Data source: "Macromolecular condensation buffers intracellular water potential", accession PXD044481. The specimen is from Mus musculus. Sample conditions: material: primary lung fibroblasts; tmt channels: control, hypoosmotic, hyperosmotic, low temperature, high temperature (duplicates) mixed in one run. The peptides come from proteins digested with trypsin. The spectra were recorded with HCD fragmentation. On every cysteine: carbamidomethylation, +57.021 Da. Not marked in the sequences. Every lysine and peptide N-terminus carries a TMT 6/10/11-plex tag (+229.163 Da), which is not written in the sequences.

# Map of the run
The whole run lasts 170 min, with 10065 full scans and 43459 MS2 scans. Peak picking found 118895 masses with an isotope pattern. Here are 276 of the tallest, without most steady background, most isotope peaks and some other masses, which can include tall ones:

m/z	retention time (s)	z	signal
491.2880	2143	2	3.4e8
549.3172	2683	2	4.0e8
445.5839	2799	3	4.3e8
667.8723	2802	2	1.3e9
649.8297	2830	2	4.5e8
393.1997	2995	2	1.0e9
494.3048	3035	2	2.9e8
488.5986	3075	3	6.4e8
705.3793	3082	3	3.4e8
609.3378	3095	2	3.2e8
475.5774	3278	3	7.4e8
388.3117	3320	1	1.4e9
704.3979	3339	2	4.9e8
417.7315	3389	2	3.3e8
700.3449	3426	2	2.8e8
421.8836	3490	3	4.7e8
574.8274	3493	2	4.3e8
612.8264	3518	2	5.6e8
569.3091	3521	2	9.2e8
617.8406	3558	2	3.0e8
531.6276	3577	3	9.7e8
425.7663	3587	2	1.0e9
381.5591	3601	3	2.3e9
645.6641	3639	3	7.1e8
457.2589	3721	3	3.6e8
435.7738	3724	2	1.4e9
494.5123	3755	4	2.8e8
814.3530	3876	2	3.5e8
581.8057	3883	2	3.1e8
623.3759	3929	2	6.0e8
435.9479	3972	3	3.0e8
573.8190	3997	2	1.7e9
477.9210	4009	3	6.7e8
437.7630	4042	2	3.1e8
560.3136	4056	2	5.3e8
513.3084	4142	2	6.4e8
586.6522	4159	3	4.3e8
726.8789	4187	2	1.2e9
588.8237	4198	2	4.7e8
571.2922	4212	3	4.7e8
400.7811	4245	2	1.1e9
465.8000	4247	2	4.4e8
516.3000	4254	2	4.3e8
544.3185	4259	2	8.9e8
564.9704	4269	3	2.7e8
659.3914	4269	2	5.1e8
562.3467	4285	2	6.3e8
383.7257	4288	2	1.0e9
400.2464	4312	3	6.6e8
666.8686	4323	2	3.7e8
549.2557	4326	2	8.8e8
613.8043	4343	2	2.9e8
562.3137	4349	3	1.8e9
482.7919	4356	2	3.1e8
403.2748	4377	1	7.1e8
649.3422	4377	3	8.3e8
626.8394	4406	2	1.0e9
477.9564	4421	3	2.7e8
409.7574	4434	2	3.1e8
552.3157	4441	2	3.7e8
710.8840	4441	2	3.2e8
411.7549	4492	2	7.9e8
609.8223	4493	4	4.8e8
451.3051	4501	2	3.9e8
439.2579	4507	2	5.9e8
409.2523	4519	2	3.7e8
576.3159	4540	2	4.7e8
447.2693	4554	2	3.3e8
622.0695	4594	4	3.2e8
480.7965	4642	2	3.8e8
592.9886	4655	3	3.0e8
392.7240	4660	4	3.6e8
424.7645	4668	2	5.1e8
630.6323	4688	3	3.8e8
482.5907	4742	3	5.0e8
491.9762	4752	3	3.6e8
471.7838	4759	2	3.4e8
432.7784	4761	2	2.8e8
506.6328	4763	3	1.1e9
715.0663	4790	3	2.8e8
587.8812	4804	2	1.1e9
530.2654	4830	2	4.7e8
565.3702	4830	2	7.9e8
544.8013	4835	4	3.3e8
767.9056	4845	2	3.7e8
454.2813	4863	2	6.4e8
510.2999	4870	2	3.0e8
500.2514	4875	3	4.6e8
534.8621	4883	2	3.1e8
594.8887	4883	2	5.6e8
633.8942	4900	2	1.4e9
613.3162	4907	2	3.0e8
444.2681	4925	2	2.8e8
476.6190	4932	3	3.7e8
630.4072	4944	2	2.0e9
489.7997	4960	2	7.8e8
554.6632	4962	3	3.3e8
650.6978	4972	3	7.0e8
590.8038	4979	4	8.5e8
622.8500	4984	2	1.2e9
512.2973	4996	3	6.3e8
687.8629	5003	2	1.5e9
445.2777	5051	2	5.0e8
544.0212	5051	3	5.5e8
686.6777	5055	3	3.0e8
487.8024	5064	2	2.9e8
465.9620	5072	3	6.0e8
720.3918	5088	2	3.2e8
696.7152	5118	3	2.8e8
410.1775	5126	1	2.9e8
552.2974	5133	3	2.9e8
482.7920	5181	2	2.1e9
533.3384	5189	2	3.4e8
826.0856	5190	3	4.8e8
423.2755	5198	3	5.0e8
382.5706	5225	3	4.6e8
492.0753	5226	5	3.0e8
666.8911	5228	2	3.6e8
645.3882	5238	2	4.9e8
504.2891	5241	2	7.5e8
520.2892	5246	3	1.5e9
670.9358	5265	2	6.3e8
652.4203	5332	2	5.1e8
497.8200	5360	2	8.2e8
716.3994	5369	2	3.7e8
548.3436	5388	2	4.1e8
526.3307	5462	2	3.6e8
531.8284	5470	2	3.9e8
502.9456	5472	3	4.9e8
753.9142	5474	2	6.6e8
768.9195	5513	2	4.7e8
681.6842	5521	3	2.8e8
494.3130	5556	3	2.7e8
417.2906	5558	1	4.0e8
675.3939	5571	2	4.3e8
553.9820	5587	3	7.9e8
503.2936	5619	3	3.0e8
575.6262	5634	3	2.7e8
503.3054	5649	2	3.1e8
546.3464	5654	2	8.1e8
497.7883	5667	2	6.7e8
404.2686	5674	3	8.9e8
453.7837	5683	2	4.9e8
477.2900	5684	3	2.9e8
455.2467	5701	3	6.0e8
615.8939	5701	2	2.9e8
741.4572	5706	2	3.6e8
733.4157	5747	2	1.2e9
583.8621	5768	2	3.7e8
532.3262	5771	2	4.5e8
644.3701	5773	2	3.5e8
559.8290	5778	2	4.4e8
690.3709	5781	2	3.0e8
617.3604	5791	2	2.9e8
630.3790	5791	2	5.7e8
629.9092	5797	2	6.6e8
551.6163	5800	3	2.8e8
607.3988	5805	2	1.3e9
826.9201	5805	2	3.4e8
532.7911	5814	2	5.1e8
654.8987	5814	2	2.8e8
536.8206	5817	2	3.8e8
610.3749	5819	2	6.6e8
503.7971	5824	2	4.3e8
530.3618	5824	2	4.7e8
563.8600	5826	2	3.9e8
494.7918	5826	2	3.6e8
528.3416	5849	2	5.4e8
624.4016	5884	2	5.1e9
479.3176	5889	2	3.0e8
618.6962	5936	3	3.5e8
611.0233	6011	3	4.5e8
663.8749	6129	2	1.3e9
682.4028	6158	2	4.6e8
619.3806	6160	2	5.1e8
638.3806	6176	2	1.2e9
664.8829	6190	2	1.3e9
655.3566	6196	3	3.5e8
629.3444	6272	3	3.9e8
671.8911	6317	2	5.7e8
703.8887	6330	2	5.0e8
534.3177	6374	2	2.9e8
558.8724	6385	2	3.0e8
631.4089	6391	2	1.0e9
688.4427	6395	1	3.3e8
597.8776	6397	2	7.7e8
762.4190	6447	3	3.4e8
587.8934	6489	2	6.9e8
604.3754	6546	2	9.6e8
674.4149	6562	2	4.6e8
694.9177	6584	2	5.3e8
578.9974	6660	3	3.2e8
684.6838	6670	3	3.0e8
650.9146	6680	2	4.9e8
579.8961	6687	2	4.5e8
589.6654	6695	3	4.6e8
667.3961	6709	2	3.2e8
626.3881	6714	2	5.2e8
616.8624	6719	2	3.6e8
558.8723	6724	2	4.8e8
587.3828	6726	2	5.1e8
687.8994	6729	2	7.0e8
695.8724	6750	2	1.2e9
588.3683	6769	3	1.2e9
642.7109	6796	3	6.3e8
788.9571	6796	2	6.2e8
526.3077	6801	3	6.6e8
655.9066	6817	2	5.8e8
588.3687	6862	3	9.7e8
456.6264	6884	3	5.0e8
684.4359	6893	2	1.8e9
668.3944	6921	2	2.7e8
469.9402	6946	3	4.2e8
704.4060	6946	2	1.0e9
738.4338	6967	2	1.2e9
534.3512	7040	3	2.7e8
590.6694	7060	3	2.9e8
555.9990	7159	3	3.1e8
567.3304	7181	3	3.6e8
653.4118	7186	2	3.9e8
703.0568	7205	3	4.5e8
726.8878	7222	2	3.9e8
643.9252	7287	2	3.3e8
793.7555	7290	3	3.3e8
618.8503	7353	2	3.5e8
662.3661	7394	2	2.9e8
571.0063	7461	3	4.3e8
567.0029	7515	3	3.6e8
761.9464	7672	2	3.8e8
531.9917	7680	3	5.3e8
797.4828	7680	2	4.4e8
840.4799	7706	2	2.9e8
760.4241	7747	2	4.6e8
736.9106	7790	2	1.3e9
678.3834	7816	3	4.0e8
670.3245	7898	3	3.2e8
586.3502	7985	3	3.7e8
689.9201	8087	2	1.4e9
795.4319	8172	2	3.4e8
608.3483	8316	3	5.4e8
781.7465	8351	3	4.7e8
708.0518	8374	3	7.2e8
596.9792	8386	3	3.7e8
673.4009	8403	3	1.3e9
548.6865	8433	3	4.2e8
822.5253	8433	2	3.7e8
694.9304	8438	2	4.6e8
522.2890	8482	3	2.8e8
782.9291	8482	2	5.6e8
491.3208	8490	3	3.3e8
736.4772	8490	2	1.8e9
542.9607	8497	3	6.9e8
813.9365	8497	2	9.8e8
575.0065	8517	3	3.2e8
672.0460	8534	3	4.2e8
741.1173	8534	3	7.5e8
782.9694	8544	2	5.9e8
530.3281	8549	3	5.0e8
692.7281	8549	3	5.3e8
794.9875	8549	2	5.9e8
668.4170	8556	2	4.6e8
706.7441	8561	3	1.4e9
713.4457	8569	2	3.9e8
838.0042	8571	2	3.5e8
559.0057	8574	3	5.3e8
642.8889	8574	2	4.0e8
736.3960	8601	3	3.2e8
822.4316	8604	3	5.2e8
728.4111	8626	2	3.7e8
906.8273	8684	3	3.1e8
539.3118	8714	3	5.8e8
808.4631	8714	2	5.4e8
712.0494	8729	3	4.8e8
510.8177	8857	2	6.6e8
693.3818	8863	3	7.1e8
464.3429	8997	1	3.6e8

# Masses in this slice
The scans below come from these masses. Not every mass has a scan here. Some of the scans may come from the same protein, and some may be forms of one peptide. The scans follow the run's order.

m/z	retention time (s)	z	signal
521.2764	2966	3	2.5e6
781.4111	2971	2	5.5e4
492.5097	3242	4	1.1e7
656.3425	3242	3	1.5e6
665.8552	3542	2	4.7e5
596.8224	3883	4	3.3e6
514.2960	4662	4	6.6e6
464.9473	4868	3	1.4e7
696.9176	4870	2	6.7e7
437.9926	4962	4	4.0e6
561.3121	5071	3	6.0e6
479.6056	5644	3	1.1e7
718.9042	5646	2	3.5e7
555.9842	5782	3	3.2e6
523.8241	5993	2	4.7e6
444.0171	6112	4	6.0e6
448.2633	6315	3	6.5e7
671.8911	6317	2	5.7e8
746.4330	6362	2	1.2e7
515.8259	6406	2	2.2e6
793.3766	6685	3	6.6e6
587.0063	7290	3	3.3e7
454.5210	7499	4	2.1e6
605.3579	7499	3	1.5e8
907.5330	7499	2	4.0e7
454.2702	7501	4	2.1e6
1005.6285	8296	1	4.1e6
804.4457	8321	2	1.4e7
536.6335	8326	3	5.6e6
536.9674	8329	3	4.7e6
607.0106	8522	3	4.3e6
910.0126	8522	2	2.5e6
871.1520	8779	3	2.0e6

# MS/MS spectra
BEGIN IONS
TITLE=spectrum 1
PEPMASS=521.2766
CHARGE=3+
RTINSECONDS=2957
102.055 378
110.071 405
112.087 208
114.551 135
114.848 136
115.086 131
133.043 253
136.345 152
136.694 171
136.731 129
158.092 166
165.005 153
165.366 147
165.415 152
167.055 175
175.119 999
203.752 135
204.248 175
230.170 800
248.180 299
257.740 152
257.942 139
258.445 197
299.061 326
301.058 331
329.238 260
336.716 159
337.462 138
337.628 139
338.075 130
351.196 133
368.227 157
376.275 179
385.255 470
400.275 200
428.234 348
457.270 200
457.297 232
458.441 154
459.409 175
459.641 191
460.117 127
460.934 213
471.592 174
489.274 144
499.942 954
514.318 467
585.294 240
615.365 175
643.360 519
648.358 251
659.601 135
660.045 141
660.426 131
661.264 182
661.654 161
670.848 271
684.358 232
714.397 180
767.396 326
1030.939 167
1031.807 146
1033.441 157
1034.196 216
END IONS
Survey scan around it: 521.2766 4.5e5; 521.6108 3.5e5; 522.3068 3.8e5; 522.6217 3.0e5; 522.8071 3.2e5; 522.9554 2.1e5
Explained peaks: 175.119 -> y1 +R | 385.255 -> y3 +PI | 351.196 -> y5^2 +CR | 329.238 -> b1 +V | 400.275 -> b2 +A | 514.318 -> b3 +N | 643.360 -> b4 +E | 714.397 -> b5 +A | 158.092 -> y1-NH3 | 368.227 -> y3-NH3 | 684.358 -> y5-NH3 | 615.365 -> a4 | 499.942 -> prec-CH4SO^3 | 102.055 -> imm. E | 112.087 -> imm. R-NH3 | 133.043 -> imm. C(cam) | 230.170 -> cleaved tag
Sequence: VANEAM[Oxidation]CRPIR (prob. 99%)
Source protein: 5-oxoprolinase (Oplah, Q8K010)

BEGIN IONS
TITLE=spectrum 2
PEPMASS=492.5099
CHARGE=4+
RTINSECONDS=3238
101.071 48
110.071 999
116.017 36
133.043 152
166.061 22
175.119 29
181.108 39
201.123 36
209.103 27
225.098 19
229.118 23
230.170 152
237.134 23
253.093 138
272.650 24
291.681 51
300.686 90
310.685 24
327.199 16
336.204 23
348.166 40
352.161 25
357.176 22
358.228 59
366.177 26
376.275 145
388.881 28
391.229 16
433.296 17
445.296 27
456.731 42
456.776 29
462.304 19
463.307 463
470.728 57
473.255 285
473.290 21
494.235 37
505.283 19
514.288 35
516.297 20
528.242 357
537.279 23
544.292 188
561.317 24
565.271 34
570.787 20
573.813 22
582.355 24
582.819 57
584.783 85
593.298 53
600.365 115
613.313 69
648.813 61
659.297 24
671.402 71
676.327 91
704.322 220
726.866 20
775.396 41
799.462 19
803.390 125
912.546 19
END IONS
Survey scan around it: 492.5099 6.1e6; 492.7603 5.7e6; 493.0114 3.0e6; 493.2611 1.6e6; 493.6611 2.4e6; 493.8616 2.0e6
Explained peaks: 376.275 -> y1 +K | 463.307 -> y2 +S | 600.365 -> y3 +H | 300.686 -> y3^2 | 671.402 -> y4 +A | 336.204 -> y4^2 | 799.462 -> y5 +Q | 912.546 -> y6 +L | 456.776 -> y6^2 | 514.288 -> y7^2 +D | 582.819 -> y8^2 +H | 388.881 -> y8^3 | 358.228 -> b1 +Q | 473.255 -> b2 +D | 544.292 -> b3 +A | 704.322 -> b4 +C | 803.390 -> b5 +V | 470.728 -> b6^2 +H | 528.242 -> b7^2 +D | 584.783 -> b8^2 +L | 648.813 -> b9^2 +Q | 445.296 -> y2-H2O | 582.355 -> y3-H2O | 291.681 -> y3-H2O^2 | 327.199 -> y4-H2O^2 | 391.229 -> y5-H2O^2 | 505.283 -> y7-H2O^2 | 573.813 -> y8-H2O^2 | 516.297 -> a3 | 676.327 -> a4 | 775.396 -> a5 | 181.108 -> internal AH-CO | 201.123 -> internal DL-CO | 209.103 -> internal AH | 225.098 -> internal HS | 229.118 -> internal DL | 237.134 -> internal VH | 253.093 -> internal HD | 352.161 -> internal VHD | 357.176 -> internal DLQ | 366.177 -> internal HDL | 494.235 -> internal HDLQ | 101.071 -> imm. Q | 110.071 -> imm. H | 133.043 -> imm. C(cam) | 230.170 -> cleaved tag
Sequence: QDACVHDLQAHSK (prob. 99%)
Source protein: F-box-like/WD repeat-containing protein TBL1X (Tbl1x, Q9QXE7)

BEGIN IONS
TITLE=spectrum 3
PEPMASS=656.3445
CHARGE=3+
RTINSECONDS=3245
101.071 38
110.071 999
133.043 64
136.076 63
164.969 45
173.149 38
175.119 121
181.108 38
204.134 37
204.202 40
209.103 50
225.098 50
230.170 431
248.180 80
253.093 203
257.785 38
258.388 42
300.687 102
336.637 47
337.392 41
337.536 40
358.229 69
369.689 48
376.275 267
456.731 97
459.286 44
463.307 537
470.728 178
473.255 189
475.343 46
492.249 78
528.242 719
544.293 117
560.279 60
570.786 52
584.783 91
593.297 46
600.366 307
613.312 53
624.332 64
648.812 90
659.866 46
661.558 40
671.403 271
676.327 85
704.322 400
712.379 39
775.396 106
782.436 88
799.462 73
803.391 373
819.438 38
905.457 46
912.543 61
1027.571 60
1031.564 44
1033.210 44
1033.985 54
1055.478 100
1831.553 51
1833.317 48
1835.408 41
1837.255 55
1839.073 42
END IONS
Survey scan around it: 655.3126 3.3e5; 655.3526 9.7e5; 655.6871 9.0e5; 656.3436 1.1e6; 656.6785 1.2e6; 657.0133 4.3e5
Same neutral mass as scan 2, in a different charge state and at about the same time. The peaks in common include scan 2's b9^2, y1, y2, y3, y3^2, y4, y5 and y6.
Explained peaks: 376.275 -> y1 +K | 463.307 -> y2 +S | 600.366 -> y3 +H | 300.687 -> y3^2 | 671.403 -> y4 +A | 799.462 -> y5 +Q | 912.543 -> y6 +L | 1027.571 -> y7 +D | 358.229 -> b1 +Q | 473.255 -> b2 +D | 544.293 -> b3 +A | 704.322 -> b4 +C | 803.391 -> b5 +V | 470.728 -> b6^2 +H | 1055.478 -> b7 +D | 528.242 -> b7^2 | 584.783 -> b8^2 +L | 648.812 -> b9^2 +Q | 782.436 -> y5-NH3 | 676.327 -> a4 | 775.396 -> a5 | 181.108 -> internal AH-CO | 209.103 -> internal AH | 225.098 -> internal HS | 253.093 -> internal HD | 101.071 -> imm. Q | 110.071 -> imm. H | 133.043 -> imm. C(cam) | 230.170 -> cleaved tag
Sequence: QDACVHDLQAHSK (prob. 99%)
Source protein: F-box-like/WD repeat-containing protein TBL1X (Tbl1x, Q9QXE7)

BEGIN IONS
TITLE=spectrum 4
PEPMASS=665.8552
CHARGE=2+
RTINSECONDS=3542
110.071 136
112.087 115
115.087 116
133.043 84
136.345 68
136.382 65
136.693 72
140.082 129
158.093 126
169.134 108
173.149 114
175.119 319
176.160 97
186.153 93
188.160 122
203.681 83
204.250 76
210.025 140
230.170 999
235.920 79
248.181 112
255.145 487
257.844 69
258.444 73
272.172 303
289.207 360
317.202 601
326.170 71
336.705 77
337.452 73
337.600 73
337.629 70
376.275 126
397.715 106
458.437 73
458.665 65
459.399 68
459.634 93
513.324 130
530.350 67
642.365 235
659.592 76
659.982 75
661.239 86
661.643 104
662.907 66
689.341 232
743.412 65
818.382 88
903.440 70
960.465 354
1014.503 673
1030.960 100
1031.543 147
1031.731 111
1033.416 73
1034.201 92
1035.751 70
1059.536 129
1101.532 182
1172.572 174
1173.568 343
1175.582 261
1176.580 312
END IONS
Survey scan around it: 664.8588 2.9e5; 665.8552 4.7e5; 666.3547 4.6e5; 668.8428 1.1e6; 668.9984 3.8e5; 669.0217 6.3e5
Explained peaks: 175.119 -> y1 +R | 272.172 -> y2 +P | 689.341 -> y6 | 818.382 -> y7 +E | 1014.503 -> y9 +PV | 317.202 -> b1 +S | 513.324 -> b3 +PV | 642.365 -> b4 +E | 743.412 -> b5 +T | 903.440 -> b6 +C | 960.465 -> b7 +G | 1059.536 -> b8 +V | 158.093 -> y1-NH3 | 255.145 -> y2-NH3 | 289.207 -> a1 | 1031.543 -> a8 | 326.170 -> internal PVE | 112.087 -> imm. R-NH3 | 133.043 -> imm. C(cam) | 230.170 -> cleaved tag
Sequence: SPVETCGVPR (prob. 99%)
Source protein: GRB2-associated-binding protein 1 (Gab1, Q9QYY0)

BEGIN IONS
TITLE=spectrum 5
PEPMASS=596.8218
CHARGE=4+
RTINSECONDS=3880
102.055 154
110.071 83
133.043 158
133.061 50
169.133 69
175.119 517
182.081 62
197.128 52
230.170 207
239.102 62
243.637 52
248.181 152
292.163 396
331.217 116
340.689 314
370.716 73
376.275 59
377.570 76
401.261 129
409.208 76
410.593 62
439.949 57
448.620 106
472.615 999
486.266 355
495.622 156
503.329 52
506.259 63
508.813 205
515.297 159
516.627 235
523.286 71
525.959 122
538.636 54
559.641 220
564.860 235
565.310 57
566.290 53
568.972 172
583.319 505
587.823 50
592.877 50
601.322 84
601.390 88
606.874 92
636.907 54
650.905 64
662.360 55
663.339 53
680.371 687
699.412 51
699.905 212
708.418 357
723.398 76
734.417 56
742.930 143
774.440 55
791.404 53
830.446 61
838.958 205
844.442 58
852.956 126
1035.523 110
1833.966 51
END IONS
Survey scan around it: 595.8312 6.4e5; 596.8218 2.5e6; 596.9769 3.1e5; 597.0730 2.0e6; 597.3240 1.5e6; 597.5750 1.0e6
Explained peaks: 175.119 -> y1 +R | 486.266 -> y4 +PVD | 243.637 -> y4^2 | 583.319 -> y5 +P | 292.163 -> y5^2 | 680.371 -> y6 +P | 340.689 -> y6^2 | 331.217 -> b1 +T | 377.570 -> b8^3 | 410.593 -> b9^3 +V | 650.905 -> b10^2 +A | 708.418 -> b11^2 +D | 472.615 -> b11^3 | 525.959 -> b12^3 +C | 852.956 -> b13^2 +E | 568.972 -> b13^3 | 601.322 -> b14^3 +P | 565.310 -> y5-H2O | 566.290 -> y5-NH3 | 662.360 -> y6-H2O | 663.339 -> y6-NH3 | 791.404 -> y7-H2O | 508.813 -> b7-NH3^2 | 606.874 -> b9-NH3^2 | 699.412 -> b11-H2O^2 | 699.905 -> b11-NH3^2 | 844.442 -> b13-NH3^2 | 169.133 -> internal PV-CO | 197.128 -> internal PV | 409.208 -> internal PPVD | 506.259 -> internal PPPVD | 102.055 -> imm. E | 133.043 -> imm. C(cam) | 230.170 -> cleaved tag
Sequence: TPPRRPVPVADCEPPPVDR (prob. 99%)
Source protein: GRB2-associated-binding protein 1 (Gab1, Q9QYY0)

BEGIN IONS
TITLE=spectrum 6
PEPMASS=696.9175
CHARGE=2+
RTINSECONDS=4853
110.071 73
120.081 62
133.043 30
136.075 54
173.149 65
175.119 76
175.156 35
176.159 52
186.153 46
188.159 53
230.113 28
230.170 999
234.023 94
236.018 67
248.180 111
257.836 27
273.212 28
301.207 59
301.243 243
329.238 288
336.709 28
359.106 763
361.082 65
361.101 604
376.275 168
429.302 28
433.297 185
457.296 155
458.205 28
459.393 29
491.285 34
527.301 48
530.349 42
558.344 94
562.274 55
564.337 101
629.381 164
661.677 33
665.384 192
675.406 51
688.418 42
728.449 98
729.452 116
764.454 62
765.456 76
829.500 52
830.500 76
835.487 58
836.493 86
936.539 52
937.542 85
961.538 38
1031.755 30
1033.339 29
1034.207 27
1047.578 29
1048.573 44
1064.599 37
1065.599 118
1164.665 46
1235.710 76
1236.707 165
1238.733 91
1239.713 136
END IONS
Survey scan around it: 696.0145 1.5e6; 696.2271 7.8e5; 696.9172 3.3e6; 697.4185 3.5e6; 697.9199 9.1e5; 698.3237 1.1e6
Explained peaks: 376.275 -> y1 +K | 433.297 -> y2 +G | 564.337 -> y3 +M | 665.384 -> y4 +T | 764.454 -> y5 +V | 835.487 -> y6 +A | 936.539 -> y7 +T | 1064.599 -> y8 +Q | 329.238 -> b1 +V | 457.296 -> b2 +Q | 558.344 -> b3 +T | 629.381 -> b4 +A | 728.449 -> b5 +V | 829.500 -> b6 +T | 1047.578 -> y8-NH3 | 301.243 -> a1 | 429.302 -> a2 | 530.349 -> a3 | 230.170 -> cleaved tag
Sequence: VQTAVTMGK (prob. 99%)
Source protein: Charged multivesicular body protein 1B1 (Chmp1b1, Q99LU0) (or a close relative)

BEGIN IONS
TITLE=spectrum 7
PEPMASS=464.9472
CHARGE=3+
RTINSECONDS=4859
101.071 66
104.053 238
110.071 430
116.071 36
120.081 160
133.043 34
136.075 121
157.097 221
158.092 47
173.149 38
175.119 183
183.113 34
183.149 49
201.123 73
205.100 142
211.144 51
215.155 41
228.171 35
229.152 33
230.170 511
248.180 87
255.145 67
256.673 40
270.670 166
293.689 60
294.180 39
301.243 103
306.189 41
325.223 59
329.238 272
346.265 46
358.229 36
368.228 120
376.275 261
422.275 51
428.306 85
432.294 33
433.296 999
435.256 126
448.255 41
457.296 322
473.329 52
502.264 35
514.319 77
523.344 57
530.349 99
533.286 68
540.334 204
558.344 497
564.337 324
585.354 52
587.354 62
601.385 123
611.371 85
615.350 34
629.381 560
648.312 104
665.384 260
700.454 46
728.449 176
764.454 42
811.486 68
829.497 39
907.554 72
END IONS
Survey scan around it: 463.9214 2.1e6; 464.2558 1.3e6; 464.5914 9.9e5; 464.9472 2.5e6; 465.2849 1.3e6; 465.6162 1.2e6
Same neutral mass as scan 6, at another charge and at about the same time. Recurring here: that scan's b4, b5, b6, y1, y2, y3, y4 and y5.
Explained peaks: 376.275 -> y1 +K | 433.296 -> y2 +G | 564.337 -> y3 +M | 665.384 -> y4 +T | 764.454 -> y5 +V | 329.238 -> b1 +V | 457.296 -> b2 +Q | 558.344 -> b3 +T | 629.381 -> b4 +A | 728.449 -> b5 +V | 829.497 -> b6 +T | 540.334 -> b3-H2O | 611.371 -> b4-H2O | 811.486 -> b6-H2O | 301.243 -> a1 | 530.349 -> a3 | 601.385 -> a4 | 700.454 -> a5 | 183.113 -> internal VT-H2O | 201.123 -> internal VT | 101.071 -> imm. Q | 104.053 -> imm. M | 230.170 -> cleaved tag
Sequence: VQTAVTMGK (prob. 99%)
Source protein: Charged multivesicular body protein 1B1 (Chmp1b1, Q99LU0) (or a close relative)

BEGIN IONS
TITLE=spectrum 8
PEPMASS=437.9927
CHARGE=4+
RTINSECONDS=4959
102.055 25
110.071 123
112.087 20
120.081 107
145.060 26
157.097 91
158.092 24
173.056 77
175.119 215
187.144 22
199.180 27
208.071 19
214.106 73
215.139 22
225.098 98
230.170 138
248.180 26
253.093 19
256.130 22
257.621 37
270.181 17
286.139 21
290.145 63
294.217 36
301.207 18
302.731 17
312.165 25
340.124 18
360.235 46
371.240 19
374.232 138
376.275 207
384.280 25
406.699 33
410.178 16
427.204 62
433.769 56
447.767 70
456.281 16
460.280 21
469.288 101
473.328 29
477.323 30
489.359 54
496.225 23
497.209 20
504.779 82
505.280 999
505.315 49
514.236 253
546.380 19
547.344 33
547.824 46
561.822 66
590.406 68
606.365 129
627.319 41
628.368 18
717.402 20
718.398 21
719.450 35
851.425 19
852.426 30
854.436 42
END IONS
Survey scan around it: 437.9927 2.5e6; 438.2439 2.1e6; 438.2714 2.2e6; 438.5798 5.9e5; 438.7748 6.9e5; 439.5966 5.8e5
Explained peaks: 175.119 -> y1 +R | 290.145 -> y2 +D | 427.204 -> y3 +H | 214.106 -> y3^2 | 514.236 -> y4 +S | 257.621 -> y4^2 | 627.319 -> y5 +I | 294.217 -> b1^2 +K | 374.232 -> b2^2 +C | 447.767 -> b3^2 +F | 505.280 -> b4^2 +D | 561.822 -> b5^2 +L | 158.092 -> y1-NH3 | 410.178 -> y3-NH3 | 496.225 -> y4-H2O | 497.209 -> y4-NH3 | 225.098 -> internal SH | 253.093 -> internal HD | 340.124 -> internal SHD | 110.071 -> imm. H | 112.087 -> imm. R-NH3 | 120.081 -> imm. F | 230.170 -> cleaved tag
Sequence: KCFDLISHDR (prob. 99%)
Source protein: Arf-GAP with SH3 domain, ANK repeat and PH domain-containing protein 2 (Asap2, Q7SIG6)

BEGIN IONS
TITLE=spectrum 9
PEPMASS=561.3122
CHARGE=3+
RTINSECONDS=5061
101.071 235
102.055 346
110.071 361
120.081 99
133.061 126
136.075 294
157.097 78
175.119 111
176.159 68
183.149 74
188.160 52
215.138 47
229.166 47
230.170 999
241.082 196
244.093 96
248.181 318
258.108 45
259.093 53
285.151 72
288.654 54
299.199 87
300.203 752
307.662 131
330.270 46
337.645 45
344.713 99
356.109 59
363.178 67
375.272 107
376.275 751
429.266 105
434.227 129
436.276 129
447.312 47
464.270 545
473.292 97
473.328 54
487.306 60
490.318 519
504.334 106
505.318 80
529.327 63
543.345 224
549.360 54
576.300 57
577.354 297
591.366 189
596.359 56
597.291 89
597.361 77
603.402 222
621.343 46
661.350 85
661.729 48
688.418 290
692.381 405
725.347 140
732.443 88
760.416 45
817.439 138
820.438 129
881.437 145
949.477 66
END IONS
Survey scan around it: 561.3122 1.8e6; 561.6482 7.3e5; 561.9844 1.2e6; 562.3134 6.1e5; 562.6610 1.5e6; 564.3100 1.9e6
Explained peaks: 376.275 -> y1 +K | 504.334 -> y2 +Q | 591.366 -> y3 +S | 688.418 -> y4 +P | 344.713 -> y4^2 | 434.227 -> b2 +GM[Oxidation] | 597.291 -> b3 +Y | 725.347 -> b4 +Q | 881.437 -> b6 +VG | 487.306 -> y2-NH3 | 661.350 -> b4-CH4SO | 760.416 -> b5-CH4SO | 817.439 -> b6-CH4SO | 101.071 -> imm. Q | 136.075 -> imm. Y | 230.170 -> cleaved tag
Sequence: GM[Oxidation]YQVGLPSQK (prob. 90%)
Source protein: UDP-N-acetylhexosamine pyrophosphorylase-like protein 1 (Uap1l1, Q3TW96)

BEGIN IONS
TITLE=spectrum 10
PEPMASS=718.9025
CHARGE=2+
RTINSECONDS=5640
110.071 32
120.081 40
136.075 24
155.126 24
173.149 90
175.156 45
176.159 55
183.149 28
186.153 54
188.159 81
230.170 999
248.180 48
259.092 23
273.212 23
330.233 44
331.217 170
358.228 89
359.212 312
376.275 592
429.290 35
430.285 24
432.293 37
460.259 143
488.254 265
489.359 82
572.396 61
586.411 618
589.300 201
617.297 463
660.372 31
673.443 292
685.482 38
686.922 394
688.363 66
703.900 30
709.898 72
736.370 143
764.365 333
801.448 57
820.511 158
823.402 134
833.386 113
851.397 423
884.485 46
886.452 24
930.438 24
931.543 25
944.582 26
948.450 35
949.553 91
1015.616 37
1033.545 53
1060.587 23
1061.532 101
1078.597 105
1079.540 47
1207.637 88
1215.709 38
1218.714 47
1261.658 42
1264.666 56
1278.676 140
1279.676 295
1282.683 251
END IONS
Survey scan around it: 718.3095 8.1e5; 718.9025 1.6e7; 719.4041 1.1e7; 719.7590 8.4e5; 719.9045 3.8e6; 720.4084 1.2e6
Explained peaks: 376.275 -> y1 +K | 489.359 -> y2 +L | 586.411 -> y3 +P | 673.443 -> y4 +S | 820.511 -> y5 +F | 949.553 -> y6 +E | 1078.597 -> y7 +E | 359.212 -> b1 +E | 488.254 -> b2 +E | 617.297 -> b3 +E | 764.365 -> b4 +F | 851.397 -> b5 +S | 948.450 -> b6 +P | 1061.532 -> b7 +L | 931.543 -> y6-H2O | 1060.587 -> y7-H2O | 833.386 -> b5-H2O | 930.438 -> b6-H2O | 331.217 -> a1 | 460.259 -> a2 | 589.300 -> a3 | 736.370 -> a4 | 823.402 -> a5 | 1033.545 -> a7 | 709.898 -> prec-H2O^2 | 259.092 -> internal EE | 120.081 -> imm. F | 230.170 -> cleaved tag
Sequence: EEEFSPLK (prob. 99%)
Source protein: UDP-N-acetylhexosamine pyrophosphorylase-like protein 1 (Uap1l1, Q3TW96)

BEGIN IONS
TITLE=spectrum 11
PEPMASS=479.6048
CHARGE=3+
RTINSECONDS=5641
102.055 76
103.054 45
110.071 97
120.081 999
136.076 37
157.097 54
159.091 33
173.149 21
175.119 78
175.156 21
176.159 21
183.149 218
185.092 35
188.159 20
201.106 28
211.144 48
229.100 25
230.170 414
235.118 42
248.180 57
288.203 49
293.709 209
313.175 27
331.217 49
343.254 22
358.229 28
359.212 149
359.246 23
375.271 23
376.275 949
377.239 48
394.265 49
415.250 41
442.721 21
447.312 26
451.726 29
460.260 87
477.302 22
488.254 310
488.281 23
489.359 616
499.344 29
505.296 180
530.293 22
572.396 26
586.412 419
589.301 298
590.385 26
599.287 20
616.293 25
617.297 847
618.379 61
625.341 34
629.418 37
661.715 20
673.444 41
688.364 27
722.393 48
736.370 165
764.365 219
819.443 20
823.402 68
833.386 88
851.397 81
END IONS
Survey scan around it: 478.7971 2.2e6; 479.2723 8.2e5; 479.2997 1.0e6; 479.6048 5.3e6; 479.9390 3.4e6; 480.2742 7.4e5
The same neutral mass as scan 10, in a different charge state and at about the same time. The peaks in common include that scan's b2, b3, b4, b5, y1, y2, y3 and y4.
Explained peaks: 376.275 -> y1 +K | 489.359 -> y2 +L | 586.412 -> y3 +P | 293.709 -> y3^2 | 673.444 -> y4 +S | 359.212 -> b1 +E | 488.254 -> b2 +E | 617.297 -> b3 +E | 764.365 -> b4 +F | 851.397 -> b5 +S | 359.246 -> y1-NH3 | 599.287 -> b3-H2O | 833.386 -> b5-H2O | 331.217 -> a1 | 460.260 -> a2 | 589.301 -> a3 | 736.370 -> a4 | 823.402 -> a5 | 157.097 -> internal SP-CO | 183.149 -> internal PL-CO | 185.092 -> internal SP | 211.144 -> internal PL | 102.055 -> imm. E | 120.081 -> imm. F | 230.170 -> cleaved tag
Sequence: EEEFSPLK (prob. 99%)
Source protein: UDP-N-acetylhexosamine pyrophosphorylase-like protein 1 (Uap1l1, Q3TW96)

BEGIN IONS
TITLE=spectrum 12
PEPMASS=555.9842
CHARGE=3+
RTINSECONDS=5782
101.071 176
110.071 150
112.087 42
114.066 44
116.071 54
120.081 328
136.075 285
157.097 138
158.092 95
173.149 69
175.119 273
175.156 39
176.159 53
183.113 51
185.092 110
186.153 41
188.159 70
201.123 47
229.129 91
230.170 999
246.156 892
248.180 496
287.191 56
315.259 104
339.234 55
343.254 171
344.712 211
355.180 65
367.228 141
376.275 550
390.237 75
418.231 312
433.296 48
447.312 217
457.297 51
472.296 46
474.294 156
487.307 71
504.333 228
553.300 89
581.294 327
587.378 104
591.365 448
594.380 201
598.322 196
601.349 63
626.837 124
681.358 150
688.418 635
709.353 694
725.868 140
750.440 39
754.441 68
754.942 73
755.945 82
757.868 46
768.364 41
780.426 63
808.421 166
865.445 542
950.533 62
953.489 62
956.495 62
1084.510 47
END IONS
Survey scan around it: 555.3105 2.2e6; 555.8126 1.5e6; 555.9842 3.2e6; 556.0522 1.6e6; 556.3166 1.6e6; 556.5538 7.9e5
Relative to scan 9, the neutral mass is about 15.98 Da lighter. Recurring here: scan 9's y1, y2, y3, y4 and y4^2. Moved by the same mass: that scan's b3 to 581.294, b4 to 709.353, b6 to 865.445.
Explained peaks: 376.275 -> y1 +K | 504.333 -> y2 +Q | 591.365 -> y3 +S | 688.418 -> y4 +P | 344.712 -> y4^2 | 287.191 -> b1 +G | 418.231 -> b2 +M | 581.294 -> b3 +Y | 709.353 -> b4 +Q | 808.421 -> b5 +V | 865.445 -> b6 +G | 487.307 -> y2-NH3 | 390.237 -> a2 | 553.300 -> a3 | 681.358 -> a4 | 780.426 -> a5 | 157.097 -> internal VG | 185.092 -> internal PS | 101.071 -> imm. Q | 136.075 -> imm. Y | 230.170 -> cleaved tag
Sequence: GMYQVGLPSQK (prob. 99%)
Source protein: UDP-N-acetylhexosamine pyrophosphorylase-like protein 1 (Uap1l1, Q3TW96)

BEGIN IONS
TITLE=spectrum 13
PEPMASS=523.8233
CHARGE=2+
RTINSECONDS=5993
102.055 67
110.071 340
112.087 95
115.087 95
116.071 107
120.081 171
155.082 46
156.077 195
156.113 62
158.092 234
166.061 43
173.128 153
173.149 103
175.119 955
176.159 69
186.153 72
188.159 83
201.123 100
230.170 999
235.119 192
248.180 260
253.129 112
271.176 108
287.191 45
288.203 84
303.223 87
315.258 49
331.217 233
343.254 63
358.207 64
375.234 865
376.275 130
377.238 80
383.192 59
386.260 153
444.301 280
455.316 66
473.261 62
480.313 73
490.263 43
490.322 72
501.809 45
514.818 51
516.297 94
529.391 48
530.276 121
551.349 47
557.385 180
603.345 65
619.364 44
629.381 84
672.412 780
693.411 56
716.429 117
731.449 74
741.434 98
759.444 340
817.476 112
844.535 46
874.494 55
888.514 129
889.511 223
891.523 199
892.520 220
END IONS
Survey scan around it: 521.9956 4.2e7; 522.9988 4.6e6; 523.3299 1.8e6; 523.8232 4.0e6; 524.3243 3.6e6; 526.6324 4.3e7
Explained peaks: 175.119 -> y1 +R | 288.203 -> y2 +L | 375.234 -> y3 +S | 490.263 -> y4 +D | 603.345 -> y5 +L | 716.429 -> y6 +L | 331.217 -> b1 +T | 444.301 -> b2 +L | 557.385 -> b3 +L | 672.412 -> b4 +D | 759.444 -> b5 +S | 158.092 -> y1-NH3 | 271.176 -> y2-NH3 | 358.207 -> y3-NH3 | 741.434 -> b5-H2O | 303.223 -> a1 | 529.391 -> a3 | 731.449 -> a5 | 514.818 -> prec-H2O^2 | 173.128 -> internal SL-CO | 201.123 -> internal SL | 112.087 -> imm. R-NH3 | 230.170 -> cleaved tag
Sequence: TLLDSLR (prob. 99%)
Source protein: RRP12-like protein (Rrp12, Q6P5B0)

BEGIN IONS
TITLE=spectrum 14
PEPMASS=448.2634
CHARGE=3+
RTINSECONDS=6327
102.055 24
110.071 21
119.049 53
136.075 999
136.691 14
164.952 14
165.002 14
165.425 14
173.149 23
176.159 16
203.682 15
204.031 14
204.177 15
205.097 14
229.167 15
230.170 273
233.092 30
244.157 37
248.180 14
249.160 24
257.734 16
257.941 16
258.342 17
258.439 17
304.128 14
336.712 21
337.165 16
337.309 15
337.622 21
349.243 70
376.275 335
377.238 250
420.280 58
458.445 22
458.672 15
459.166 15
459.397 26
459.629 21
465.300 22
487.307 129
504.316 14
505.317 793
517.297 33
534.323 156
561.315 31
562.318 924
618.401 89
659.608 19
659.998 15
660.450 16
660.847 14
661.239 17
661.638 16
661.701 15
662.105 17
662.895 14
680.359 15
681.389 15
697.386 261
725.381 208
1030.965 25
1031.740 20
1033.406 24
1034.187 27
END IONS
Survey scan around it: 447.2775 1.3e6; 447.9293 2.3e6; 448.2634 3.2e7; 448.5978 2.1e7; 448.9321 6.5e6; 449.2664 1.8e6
Explained peaks: 376.275 -> y1 +K | 505.317 -> y2 +E | 618.401 -> y3 +I | 377.238 -> b1 +F | 562.318 -> b3 +AN | 725.381 -> b4 +Y | 487.307 -> y2-H2O | 244.157 -> y2-H2O^2 | 349.243 -> a1 | 420.280 -> a2 | 534.323 -> a3 | 697.386 -> a4 | 102.055 -> imm. E | 136.075 -> imm. Y | 230.170 -> cleaved tag
Sequence: FANYIEK (prob. 90%)
Source protein: Desmin (Des, P31001)

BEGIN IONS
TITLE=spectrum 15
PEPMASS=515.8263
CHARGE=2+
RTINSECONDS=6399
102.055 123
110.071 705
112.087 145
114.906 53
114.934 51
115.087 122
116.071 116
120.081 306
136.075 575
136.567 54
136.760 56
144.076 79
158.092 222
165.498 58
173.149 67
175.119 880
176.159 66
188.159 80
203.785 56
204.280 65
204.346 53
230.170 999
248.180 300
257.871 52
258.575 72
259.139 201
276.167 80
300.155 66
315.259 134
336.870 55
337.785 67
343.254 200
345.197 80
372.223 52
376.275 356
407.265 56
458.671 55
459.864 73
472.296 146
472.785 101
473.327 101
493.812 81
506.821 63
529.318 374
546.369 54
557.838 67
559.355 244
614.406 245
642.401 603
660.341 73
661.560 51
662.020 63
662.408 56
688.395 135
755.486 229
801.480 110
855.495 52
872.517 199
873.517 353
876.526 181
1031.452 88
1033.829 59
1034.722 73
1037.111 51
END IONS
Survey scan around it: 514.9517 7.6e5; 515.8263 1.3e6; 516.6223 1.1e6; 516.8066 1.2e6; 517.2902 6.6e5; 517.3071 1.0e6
Explained peaks: 175.119 -> y1 +R | 276.167 -> y2 +T | 559.355 -> y5 +GLL | 688.395 -> y6 +E | 343.254 -> b1 +L | 472.296 -> b2 +E | 529.318 -> b3 +G | 642.401 -> b4 +L | 755.486 -> b5 +L | 158.092 -> y1-NH3 | 259.139 -> y2-NH3 | 372.223 -> y3-NH3 | 315.259 -> a1 | 614.406 -> a4 | 506.821 -> prec-H2O^2 | 300.155 -> internal EGL | 102.055 -> imm. E | 112.087 -> imm. R-NH3 | 230.170 -> cleaved tag
Sequence: LEGLLTR (prob. 75%) / LEGIITR (prob. 10%) / IEGILTR (prob. 10%)
Source protein: 5-oxoprolinase (Oplah, Q8K010) (or a close relative)

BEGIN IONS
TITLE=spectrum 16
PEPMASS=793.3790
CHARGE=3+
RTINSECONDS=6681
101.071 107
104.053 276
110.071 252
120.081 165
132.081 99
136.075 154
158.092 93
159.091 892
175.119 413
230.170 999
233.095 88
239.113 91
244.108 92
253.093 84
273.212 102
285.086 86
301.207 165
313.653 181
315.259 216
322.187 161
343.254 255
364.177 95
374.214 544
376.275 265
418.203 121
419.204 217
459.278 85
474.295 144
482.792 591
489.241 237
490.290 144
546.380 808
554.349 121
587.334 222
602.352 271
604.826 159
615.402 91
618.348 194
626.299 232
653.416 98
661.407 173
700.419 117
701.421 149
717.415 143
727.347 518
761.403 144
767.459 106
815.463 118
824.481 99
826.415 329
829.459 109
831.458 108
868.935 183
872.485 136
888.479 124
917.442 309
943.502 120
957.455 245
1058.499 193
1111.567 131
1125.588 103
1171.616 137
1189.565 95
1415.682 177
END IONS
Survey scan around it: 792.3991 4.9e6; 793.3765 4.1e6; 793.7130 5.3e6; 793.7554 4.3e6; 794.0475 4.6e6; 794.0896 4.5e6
Explained peaks: 175.119 -> y1 +R | 374.214 -> y3 +QA | 489.241 -> y4 +D | 626.299 -> y5 +H | 313.653 -> y5^2 | 727.347 -> y6 +T | 364.177 -> y6^2 | 826.415 -> y7 +V | 957.455 -> y8 +M | 1058.499 -> y9 +T | 343.254 -> b1 +I | 490.290 -> b2 +M[Oxidation] | 618.348 -> b3 +Q | 717.415 -> b4 +V | 831.458 -> b5 +N | 888.479 -> b6 +G | 158.092 -> y1-NH3 | 554.349 -> b3-CH4SO | 653.416 -> b4-CH4SO | 767.459 -> b5-CH4SO | 824.481 -> b6-CH4SO | 1125.588 -> b8-CH4SO | 315.259 -> a1 | 1189.565 -> prec^2 | 233.095 -> internal MT | 239.113 -> internal TH | 244.108 -> internal GW | 253.093 -> internal HD | 101.071 -> imm. Q | 104.053 -> imm. M | 110.071 -> imm. H | 159.091 -> imm. W | 230.170 -> cleaved tag
Sequence: IM[Oxidation]QVNGWDMTMVTHDQAR (prob. 80%) / IMQVNGWDM[Oxidation]TMVTHDQAR (prob. 20%)
Source protein: Tax1-binding protein 3 (Tax1bp3, Q9DBG9)
Probable co-eluting peptide: AGTQIENIDEDFRDGLK, 3+, precursor 793.76. Ions: 376.275 -> y1 | 459.278 -> b3 | 546.380 -> y3 | 587.334 -> b4 | 661.407 -> y4 | 700.419 -> b5 | 829.459 -> b6 | 943.502 -> b7 | 1171.616 -> b9 | 1415.682 -> b11

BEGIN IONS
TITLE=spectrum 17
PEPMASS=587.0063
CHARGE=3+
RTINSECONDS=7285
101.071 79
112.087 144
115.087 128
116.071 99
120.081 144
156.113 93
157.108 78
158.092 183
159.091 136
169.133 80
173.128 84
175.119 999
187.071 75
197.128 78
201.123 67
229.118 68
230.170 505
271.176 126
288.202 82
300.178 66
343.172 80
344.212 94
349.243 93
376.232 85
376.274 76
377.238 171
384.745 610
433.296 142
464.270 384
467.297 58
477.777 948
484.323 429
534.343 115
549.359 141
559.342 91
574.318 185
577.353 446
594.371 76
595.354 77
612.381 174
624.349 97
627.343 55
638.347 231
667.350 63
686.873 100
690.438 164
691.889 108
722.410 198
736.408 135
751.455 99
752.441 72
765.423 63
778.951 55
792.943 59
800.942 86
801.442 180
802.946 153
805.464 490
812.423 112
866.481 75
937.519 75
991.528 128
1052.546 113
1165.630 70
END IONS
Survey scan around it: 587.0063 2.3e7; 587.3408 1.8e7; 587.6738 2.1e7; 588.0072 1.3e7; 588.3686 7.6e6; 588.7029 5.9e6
Explained peaks: 175.119 -> y1 +R | 288.202 -> y2 +L | 484.323 -> y4 +PV | 612.381 -> y5 +Q | 384.745 -> y6^2 +R | 477.777 -> y8^2 +AD | 691.889 -> y12^2 | 377.238 -> b1 +F | 464.270 -> b2 +S | 577.353 -> b3 +I | 690.438 -> b4 +L | 805.464 -> b5 +D | 991.528 -> b7 +AD | 574.318 -> b8^2 +R | 638.347 -> b9^2 +Q | 686.873 -> b10^2 +P | 736.408 -> b11^2 +V | 792.943 -> b12^2 +L | 157.108 -> y1-H2O | 158.092 -> y1-NH3 | 271.176 -> y2-NH3 | 467.297 -> y4-NH3 | 595.354 -> y5-NH3 | 751.455 -> y6-NH3 | 376.232 -> y6-NH3^2 | 866.481 -> y7-NH3 | 937.519 -> y8-NH3 | 1052.546 -> y9-NH3 | 1165.630 -> y10-NH3 | 559.342 -> b3-H2O | 349.243 -> a1 | 549.359 -> a3 | 169.133 -> internal PV-CO | 173.128 -> internal SI-CO | 187.071 -> internal DA | 197.128 -> internal PV | 201.123 -> internal SI | 229.118 -> internal LD | 343.172 -> internal ADR | 101.071 -> imm. Q | 112.087 -> imm. R-NH3 | 120.081 -> imm. F | 230.170 -> cleaved tag
Sequence: FSILDADRQPVLR (prob. 99%)
Source protein: Phospholipid scramblase 3 (Plscr3, Q9JIZ9)

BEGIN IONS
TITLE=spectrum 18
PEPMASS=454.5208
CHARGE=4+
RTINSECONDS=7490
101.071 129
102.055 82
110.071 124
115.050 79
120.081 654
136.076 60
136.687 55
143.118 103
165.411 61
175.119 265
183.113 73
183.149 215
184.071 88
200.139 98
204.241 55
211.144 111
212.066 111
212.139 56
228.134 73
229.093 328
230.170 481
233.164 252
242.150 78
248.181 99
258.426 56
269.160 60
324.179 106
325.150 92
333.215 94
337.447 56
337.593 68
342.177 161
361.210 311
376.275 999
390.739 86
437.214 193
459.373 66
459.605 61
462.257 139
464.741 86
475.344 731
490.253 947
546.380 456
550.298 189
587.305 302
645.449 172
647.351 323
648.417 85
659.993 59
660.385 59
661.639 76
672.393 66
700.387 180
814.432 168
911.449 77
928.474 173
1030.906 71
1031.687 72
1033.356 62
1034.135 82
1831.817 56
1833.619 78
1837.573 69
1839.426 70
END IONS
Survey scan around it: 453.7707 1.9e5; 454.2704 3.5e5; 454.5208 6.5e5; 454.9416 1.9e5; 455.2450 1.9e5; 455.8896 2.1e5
Explained peaks: 376.275 -> y1 +K | 475.344 -> y2 +V | 546.380 -> y3 +A | 645.449 -> y4 +V | 361.210 -> b1 +M | 490.253 -> b2 +E | 587.305 -> b3 +P | 700.387 -> b4 +L | 814.432 -> b5 +N | 928.474 -> b6 +N | 911.449 -> b6-NH3 | 333.215 -> a1 | 462.257 -> a2 | 672.393 -> a4 | 183.149 -> internal PL-CO | 200.139 -> internal LN-CO | 211.144 -> internal PL | 228.134 -> internal LN | 229.093 -> internal NN | 242.150 -> internal LQ | 342.177 -> internal LNN | 101.071 -> imm. Q | 102.055 -> imm. E | 230.170 -> cleaved tag
Sequence: MEPLNNLQVAVK isolated at M+1 (prob. 99%)
Source protein: AP-2 complex subunit beta (Ap2b1, Q9DBG3) (or a close relative)

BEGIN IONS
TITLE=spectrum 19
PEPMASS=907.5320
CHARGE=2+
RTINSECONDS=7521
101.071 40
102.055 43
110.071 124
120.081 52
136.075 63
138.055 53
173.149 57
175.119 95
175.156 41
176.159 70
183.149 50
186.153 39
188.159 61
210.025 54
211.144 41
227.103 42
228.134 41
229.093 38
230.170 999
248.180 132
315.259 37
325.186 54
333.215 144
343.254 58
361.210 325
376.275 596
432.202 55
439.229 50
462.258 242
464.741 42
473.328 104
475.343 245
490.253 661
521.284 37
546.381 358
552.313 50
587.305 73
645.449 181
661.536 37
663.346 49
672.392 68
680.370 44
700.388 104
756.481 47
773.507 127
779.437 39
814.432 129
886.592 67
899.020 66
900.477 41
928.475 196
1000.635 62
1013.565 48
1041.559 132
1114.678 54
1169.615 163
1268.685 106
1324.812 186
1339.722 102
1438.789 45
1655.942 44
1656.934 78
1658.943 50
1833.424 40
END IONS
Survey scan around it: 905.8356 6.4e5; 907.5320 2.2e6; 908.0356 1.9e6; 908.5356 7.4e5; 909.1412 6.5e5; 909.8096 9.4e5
Explained peaks: 376.275 -> y1 +K | 475.343 -> y2 +V | 546.381 -> y3 +A | 645.449 -> y4 +V | 773.507 -> y5 +Q | 886.592 -> y6 +L | 1000.635 -> y7 +N | 1114.678 -> y8 +N | 1324.812 -> y10 +PL | 361.210 -> b1 +M | 490.253 -> b2 +E | 587.305 -> b3 +P | 700.388 -> b4 +L | 814.432 -> b5 +N | 928.475 -> b6 +N | 1041.559 -> b7 +L | 1169.615 -> b8 +Q | 1268.685 -> b9 +V | 1339.722 -> b10 +A | 1438.789 -> b11 +V | 756.481 -> y5-NH3 | 333.215 -> a1 | 462.258 -> a2 | 672.392 -> a4 | 900.477 -> a6 | 1013.565 -> a7 | 899.020 -> prec-NH3^2 | 183.149 -> internal PL-CO | 211.144 -> internal PL | 227.103 -> internal EP | 228.134 -> internal LN | 229.093 -> internal NN | 325.186 -> internal PLN | 439.229 -> internal PLNN | 552.313 -> internal PLNNL | 680.370 -> internal PLNNLQ | 101.071 -> imm. Q | 102.055 -> imm. E | 230.170 -> cleaved tag
Sequence: MEPLNNLQVAVK (prob. 99%)
Source protein: AP-2 complex subunit beta (Ap2b1, Q9DBG3) (or a close relative)

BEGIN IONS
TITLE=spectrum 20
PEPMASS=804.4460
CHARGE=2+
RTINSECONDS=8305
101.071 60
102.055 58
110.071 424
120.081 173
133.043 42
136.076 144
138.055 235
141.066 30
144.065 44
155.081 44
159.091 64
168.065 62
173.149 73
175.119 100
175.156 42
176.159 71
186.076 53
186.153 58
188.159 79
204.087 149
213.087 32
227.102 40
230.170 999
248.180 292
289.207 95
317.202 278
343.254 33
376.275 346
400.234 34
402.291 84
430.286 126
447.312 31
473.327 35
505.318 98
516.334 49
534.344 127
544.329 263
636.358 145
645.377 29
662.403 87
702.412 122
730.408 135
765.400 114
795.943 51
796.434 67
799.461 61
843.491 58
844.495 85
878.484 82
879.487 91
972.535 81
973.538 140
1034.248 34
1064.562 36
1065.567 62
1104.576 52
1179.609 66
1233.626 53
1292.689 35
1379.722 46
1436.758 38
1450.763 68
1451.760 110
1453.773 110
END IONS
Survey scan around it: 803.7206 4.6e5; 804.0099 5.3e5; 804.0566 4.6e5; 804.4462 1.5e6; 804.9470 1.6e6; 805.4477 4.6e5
Explained peaks: 376.275 -> y1 +K | 505.318 -> y2 +E | 636.358 -> y3 +M | 765.400 -> y4 +E | 878.484 -> y5 +L | 1064.562 -> y6 +W | 317.202 -> b1 +S | 430.286 -> b2 +L | 544.329 -> b3 +N | 730.408 -> b4 +W | 843.491 -> b5 +L | 972.535 -> b6 +E | 289.207 -> a1 | 402.291 -> a2 | 516.334 -> a3 | 702.412 -> a4 | 102.055 -> imm. E | 159.091 -> imm. W | 230.170 -> cleaved tag | 879.487 -> y5 iso1
Sequence: SLNWLEMEK (prob. 99%)
Source protein: Proteasome assembly chaperone 2 (Psmg2, Q9EST4)

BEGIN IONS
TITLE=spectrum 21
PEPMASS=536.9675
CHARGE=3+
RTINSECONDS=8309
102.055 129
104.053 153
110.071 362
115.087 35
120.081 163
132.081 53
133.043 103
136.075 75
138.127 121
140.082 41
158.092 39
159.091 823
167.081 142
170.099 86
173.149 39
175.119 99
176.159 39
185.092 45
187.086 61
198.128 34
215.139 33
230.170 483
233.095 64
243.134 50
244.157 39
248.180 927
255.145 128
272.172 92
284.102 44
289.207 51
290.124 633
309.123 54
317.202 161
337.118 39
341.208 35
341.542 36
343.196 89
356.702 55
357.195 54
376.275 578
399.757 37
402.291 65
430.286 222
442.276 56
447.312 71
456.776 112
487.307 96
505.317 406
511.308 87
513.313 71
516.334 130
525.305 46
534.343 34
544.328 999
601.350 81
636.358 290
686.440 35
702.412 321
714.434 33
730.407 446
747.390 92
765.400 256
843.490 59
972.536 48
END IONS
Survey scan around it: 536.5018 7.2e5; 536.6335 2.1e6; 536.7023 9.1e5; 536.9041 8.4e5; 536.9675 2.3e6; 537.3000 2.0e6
Explained peaks: 376.275 -> y1 +K | 505.317 -> y2 +E | 636.358 -> y3 +M | 765.400 -> y4 +E | 317.202 -> b1 +S | 430.286 -> b2 +L | 544.328 -> b3 +N | 730.407 -> b4 +W | 843.490 -> b5 +L | 972.536 -> b6 +E | 487.307 -> y2-H2O | 244.157 -> y2-H2O^2 | 747.390 -> y4-H2O | 289.207 -> a1 | 402.291 -> a2 | 516.334 -> a3 | 702.412 -> a4 | 215.139 -> internal LE-CO | 243.134 -> internal LE | 102.055 -> imm. E | 104.053 -> imm. M | 159.091 -> imm. W | 230.170 -> cleaved tag
Sequence: SLNWLEMEK isolated at M+1 (prob. 99%)
Source protein: Proteasome assembly chaperone 2 (Psmg2, Q9EST4)

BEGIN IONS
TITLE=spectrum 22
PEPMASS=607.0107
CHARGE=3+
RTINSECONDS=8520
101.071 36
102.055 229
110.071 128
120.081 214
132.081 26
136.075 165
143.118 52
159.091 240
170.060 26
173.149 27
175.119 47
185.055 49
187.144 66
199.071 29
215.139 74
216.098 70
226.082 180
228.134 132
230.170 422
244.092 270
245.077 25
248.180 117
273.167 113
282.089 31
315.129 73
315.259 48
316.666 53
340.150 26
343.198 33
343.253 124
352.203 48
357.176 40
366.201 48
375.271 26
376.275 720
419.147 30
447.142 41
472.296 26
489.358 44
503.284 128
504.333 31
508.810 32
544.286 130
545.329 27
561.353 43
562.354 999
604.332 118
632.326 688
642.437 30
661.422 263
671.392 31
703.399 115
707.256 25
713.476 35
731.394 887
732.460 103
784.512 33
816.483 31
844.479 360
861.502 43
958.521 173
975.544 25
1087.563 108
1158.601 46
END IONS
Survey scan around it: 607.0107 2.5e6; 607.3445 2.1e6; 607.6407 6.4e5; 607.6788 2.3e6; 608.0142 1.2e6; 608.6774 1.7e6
Explained peaks: 376.275 -> y1 +K | 562.354 -> y2 +W | 661.422 -> y3 +V | 732.460 -> y4 +A | 861.502 -> y5 +E | 975.544 -> y6 +N | 343.253 -> b1 +I | 503.284 -> b2 +C | 632.326 -> b3 +E | 731.394 -> b4 +V | 844.479 -> b5 +I | 958.521 -> b6 +N | 1087.563 -> b7 +E | 1158.601 -> b8 +A | 545.329 -> y2-NH3 | 273.167 -> y2-NH3^2 | 315.259 -> a1 | 604.332 -> a3 | 703.399 -> a4 | 816.483 -> a5 | 216.098 -> internal NE-CO | 226.082 -> internal NE-H2O | 228.134 -> internal IN | 244.092 -> internal NE | 315.129 -> internal NEA | 357.176 -> internal INE | 102.055 -> imm. E | 159.091 -> imm. W | 230.170 -> cleaved tag
Sequence: ICEVINEAVWK (prob. 99%)
Source protein: Tripeptidyl-peptidase 2 (Tpp2, Q64514)

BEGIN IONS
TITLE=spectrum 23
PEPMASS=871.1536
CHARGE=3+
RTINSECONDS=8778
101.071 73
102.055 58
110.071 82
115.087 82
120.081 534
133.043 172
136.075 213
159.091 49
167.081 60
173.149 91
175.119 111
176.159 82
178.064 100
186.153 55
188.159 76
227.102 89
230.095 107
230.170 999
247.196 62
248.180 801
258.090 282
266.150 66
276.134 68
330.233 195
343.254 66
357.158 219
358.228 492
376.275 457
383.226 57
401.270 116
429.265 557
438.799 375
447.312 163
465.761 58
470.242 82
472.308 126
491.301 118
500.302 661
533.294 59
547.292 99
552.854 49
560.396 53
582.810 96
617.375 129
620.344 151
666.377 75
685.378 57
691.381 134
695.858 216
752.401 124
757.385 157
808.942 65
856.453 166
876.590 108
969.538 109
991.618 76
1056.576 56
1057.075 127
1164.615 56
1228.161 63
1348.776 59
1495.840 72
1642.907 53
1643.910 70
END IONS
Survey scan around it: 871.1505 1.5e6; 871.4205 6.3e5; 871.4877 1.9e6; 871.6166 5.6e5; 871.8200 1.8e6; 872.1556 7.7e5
Explained peaks: 175.119 -> y1 +R | 358.228 -> b1 +Q | 429.265 -> b2 +A | 500.302 -> b3 +A | 757.385 -> b5 +PC | 856.453 -> b6 +V | 969.538 -> b7 +L | 330.233 -> a1 | 401.270 -> a2 | 472.308 -> a3 | 357.158 -> internal PCV | 470.242 -> internal PCVL | 101.071 -> imm. Q | 102.055 -> imm. E | 120.081 -> imm. F | 133.043 -> imm. C(cam) | 230.170 -> cleaved tag
Sequence: QAAPCVLFFDELDSIAKAR isolated at M+2 (prob. 55%) / another sequence or form (prob. 45%)
Source protein: Transitional endoplasmic reticulum ATPase (Vcp, Q01853), if the peptide is right

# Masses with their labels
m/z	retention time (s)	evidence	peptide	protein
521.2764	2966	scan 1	VANEAM[Oxidation]CRPIR	Oplah
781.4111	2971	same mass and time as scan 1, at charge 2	VANEAM[Oxidation]CRPIR	Oplah
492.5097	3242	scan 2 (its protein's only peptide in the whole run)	QDACVHDLQAHSK	Tbl1x (rests on one peptide)
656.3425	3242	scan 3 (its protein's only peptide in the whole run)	QDACVHDLQAHSK	Tbl1x (rests on one peptide)
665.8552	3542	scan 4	SPVETCGVPR	Gab1
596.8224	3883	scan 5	TPPRRPVPVADCEPPPVDR	Gab1
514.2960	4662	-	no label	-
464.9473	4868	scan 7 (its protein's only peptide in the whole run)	VQTAVTMGK	Chmp1b1 (or a close relative) (rests on one peptide)
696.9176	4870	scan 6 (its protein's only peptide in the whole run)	VQTAVTMGK	Chmp1b1 (or a close relative) (rests on one peptide)
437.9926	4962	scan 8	KCFDLISHDR	Asap2
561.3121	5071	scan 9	GM[Oxidation]YQVGLPSQK	Uap1l1
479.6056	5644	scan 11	EEEFSPLK	Uap1l1
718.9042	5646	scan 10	EEEFSPLK	Uap1l1
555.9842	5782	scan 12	GMYQVGLPSQK	Uap1l1
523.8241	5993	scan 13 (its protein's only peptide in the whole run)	TLLDSLR	Rrp12 (rests on one peptide)
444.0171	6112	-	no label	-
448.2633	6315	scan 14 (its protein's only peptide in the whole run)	FANYIEK	Des (rests on one peptide)
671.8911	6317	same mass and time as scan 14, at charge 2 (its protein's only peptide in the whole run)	FANYIEK	Des (rests on one peptide)
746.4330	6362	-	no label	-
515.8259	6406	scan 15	LEGLLTR (I or L uncertain)	Oplah (or a close relative)
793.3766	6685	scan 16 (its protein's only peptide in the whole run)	IM[Oxidation]QVNGWDMTMVTHDQAR (site uncertain)	Tax1bp3 (rests on one peptide)
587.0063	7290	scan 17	FSILDADRQPVLR	Plscr3
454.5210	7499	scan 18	MEPLNNLQVAVK isolated at M+1	Ap2b1 (or a close relative)
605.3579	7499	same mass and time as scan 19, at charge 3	MEPLNNLQVAVK	Ap2b1 (or a close relative)
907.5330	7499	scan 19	MEPLNNLQVAVK	Ap2b1 (or a close relative)
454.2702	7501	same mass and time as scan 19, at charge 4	MEPLNNLQVAVK	Ap2b1 (or a close relative)
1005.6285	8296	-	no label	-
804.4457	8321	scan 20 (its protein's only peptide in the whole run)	SLNWLEMEK	Psmg2 (rests on one peptide)
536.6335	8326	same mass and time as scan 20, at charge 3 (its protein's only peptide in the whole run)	SLNWLEMEK	Psmg2 (rests on one peptide)
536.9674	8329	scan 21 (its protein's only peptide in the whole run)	SLNWLEMEK isolated at M+1	Psmg2 (rests on one peptide)
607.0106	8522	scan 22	ICEVINEAVWK	Tpp2
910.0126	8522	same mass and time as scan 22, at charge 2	ICEVINEAVWK	Tpp2
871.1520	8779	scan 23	QAAPCVLFFDELDSIAKAR isolated at M+2 (uncertain)	Vcp, if the peptide is right

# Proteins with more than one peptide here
- Scans 1 and 15: 2 peptides of 5-oxoprolinase (Oplah, Q8K010). These scans cover residues 176-182 and 460-470 of its 1288 residues. 1 of the peptides could also come from a close relative.
- Scans 4 and 5: 2 peptides of GRB2-associated-binding protein 1 (Gab1, Q9QYY0). These scans cover residues 355-364 and 504-522 of its 695 residues.
- Scans 9, 10, 11 and 12: 2 peptides of UDP-N-acetylhexosamine pyrophosphorylase-like protein 1 (Uap1l1, Q3TW96). These scans cover residues 126-136 and 403-410 of its 507 residues.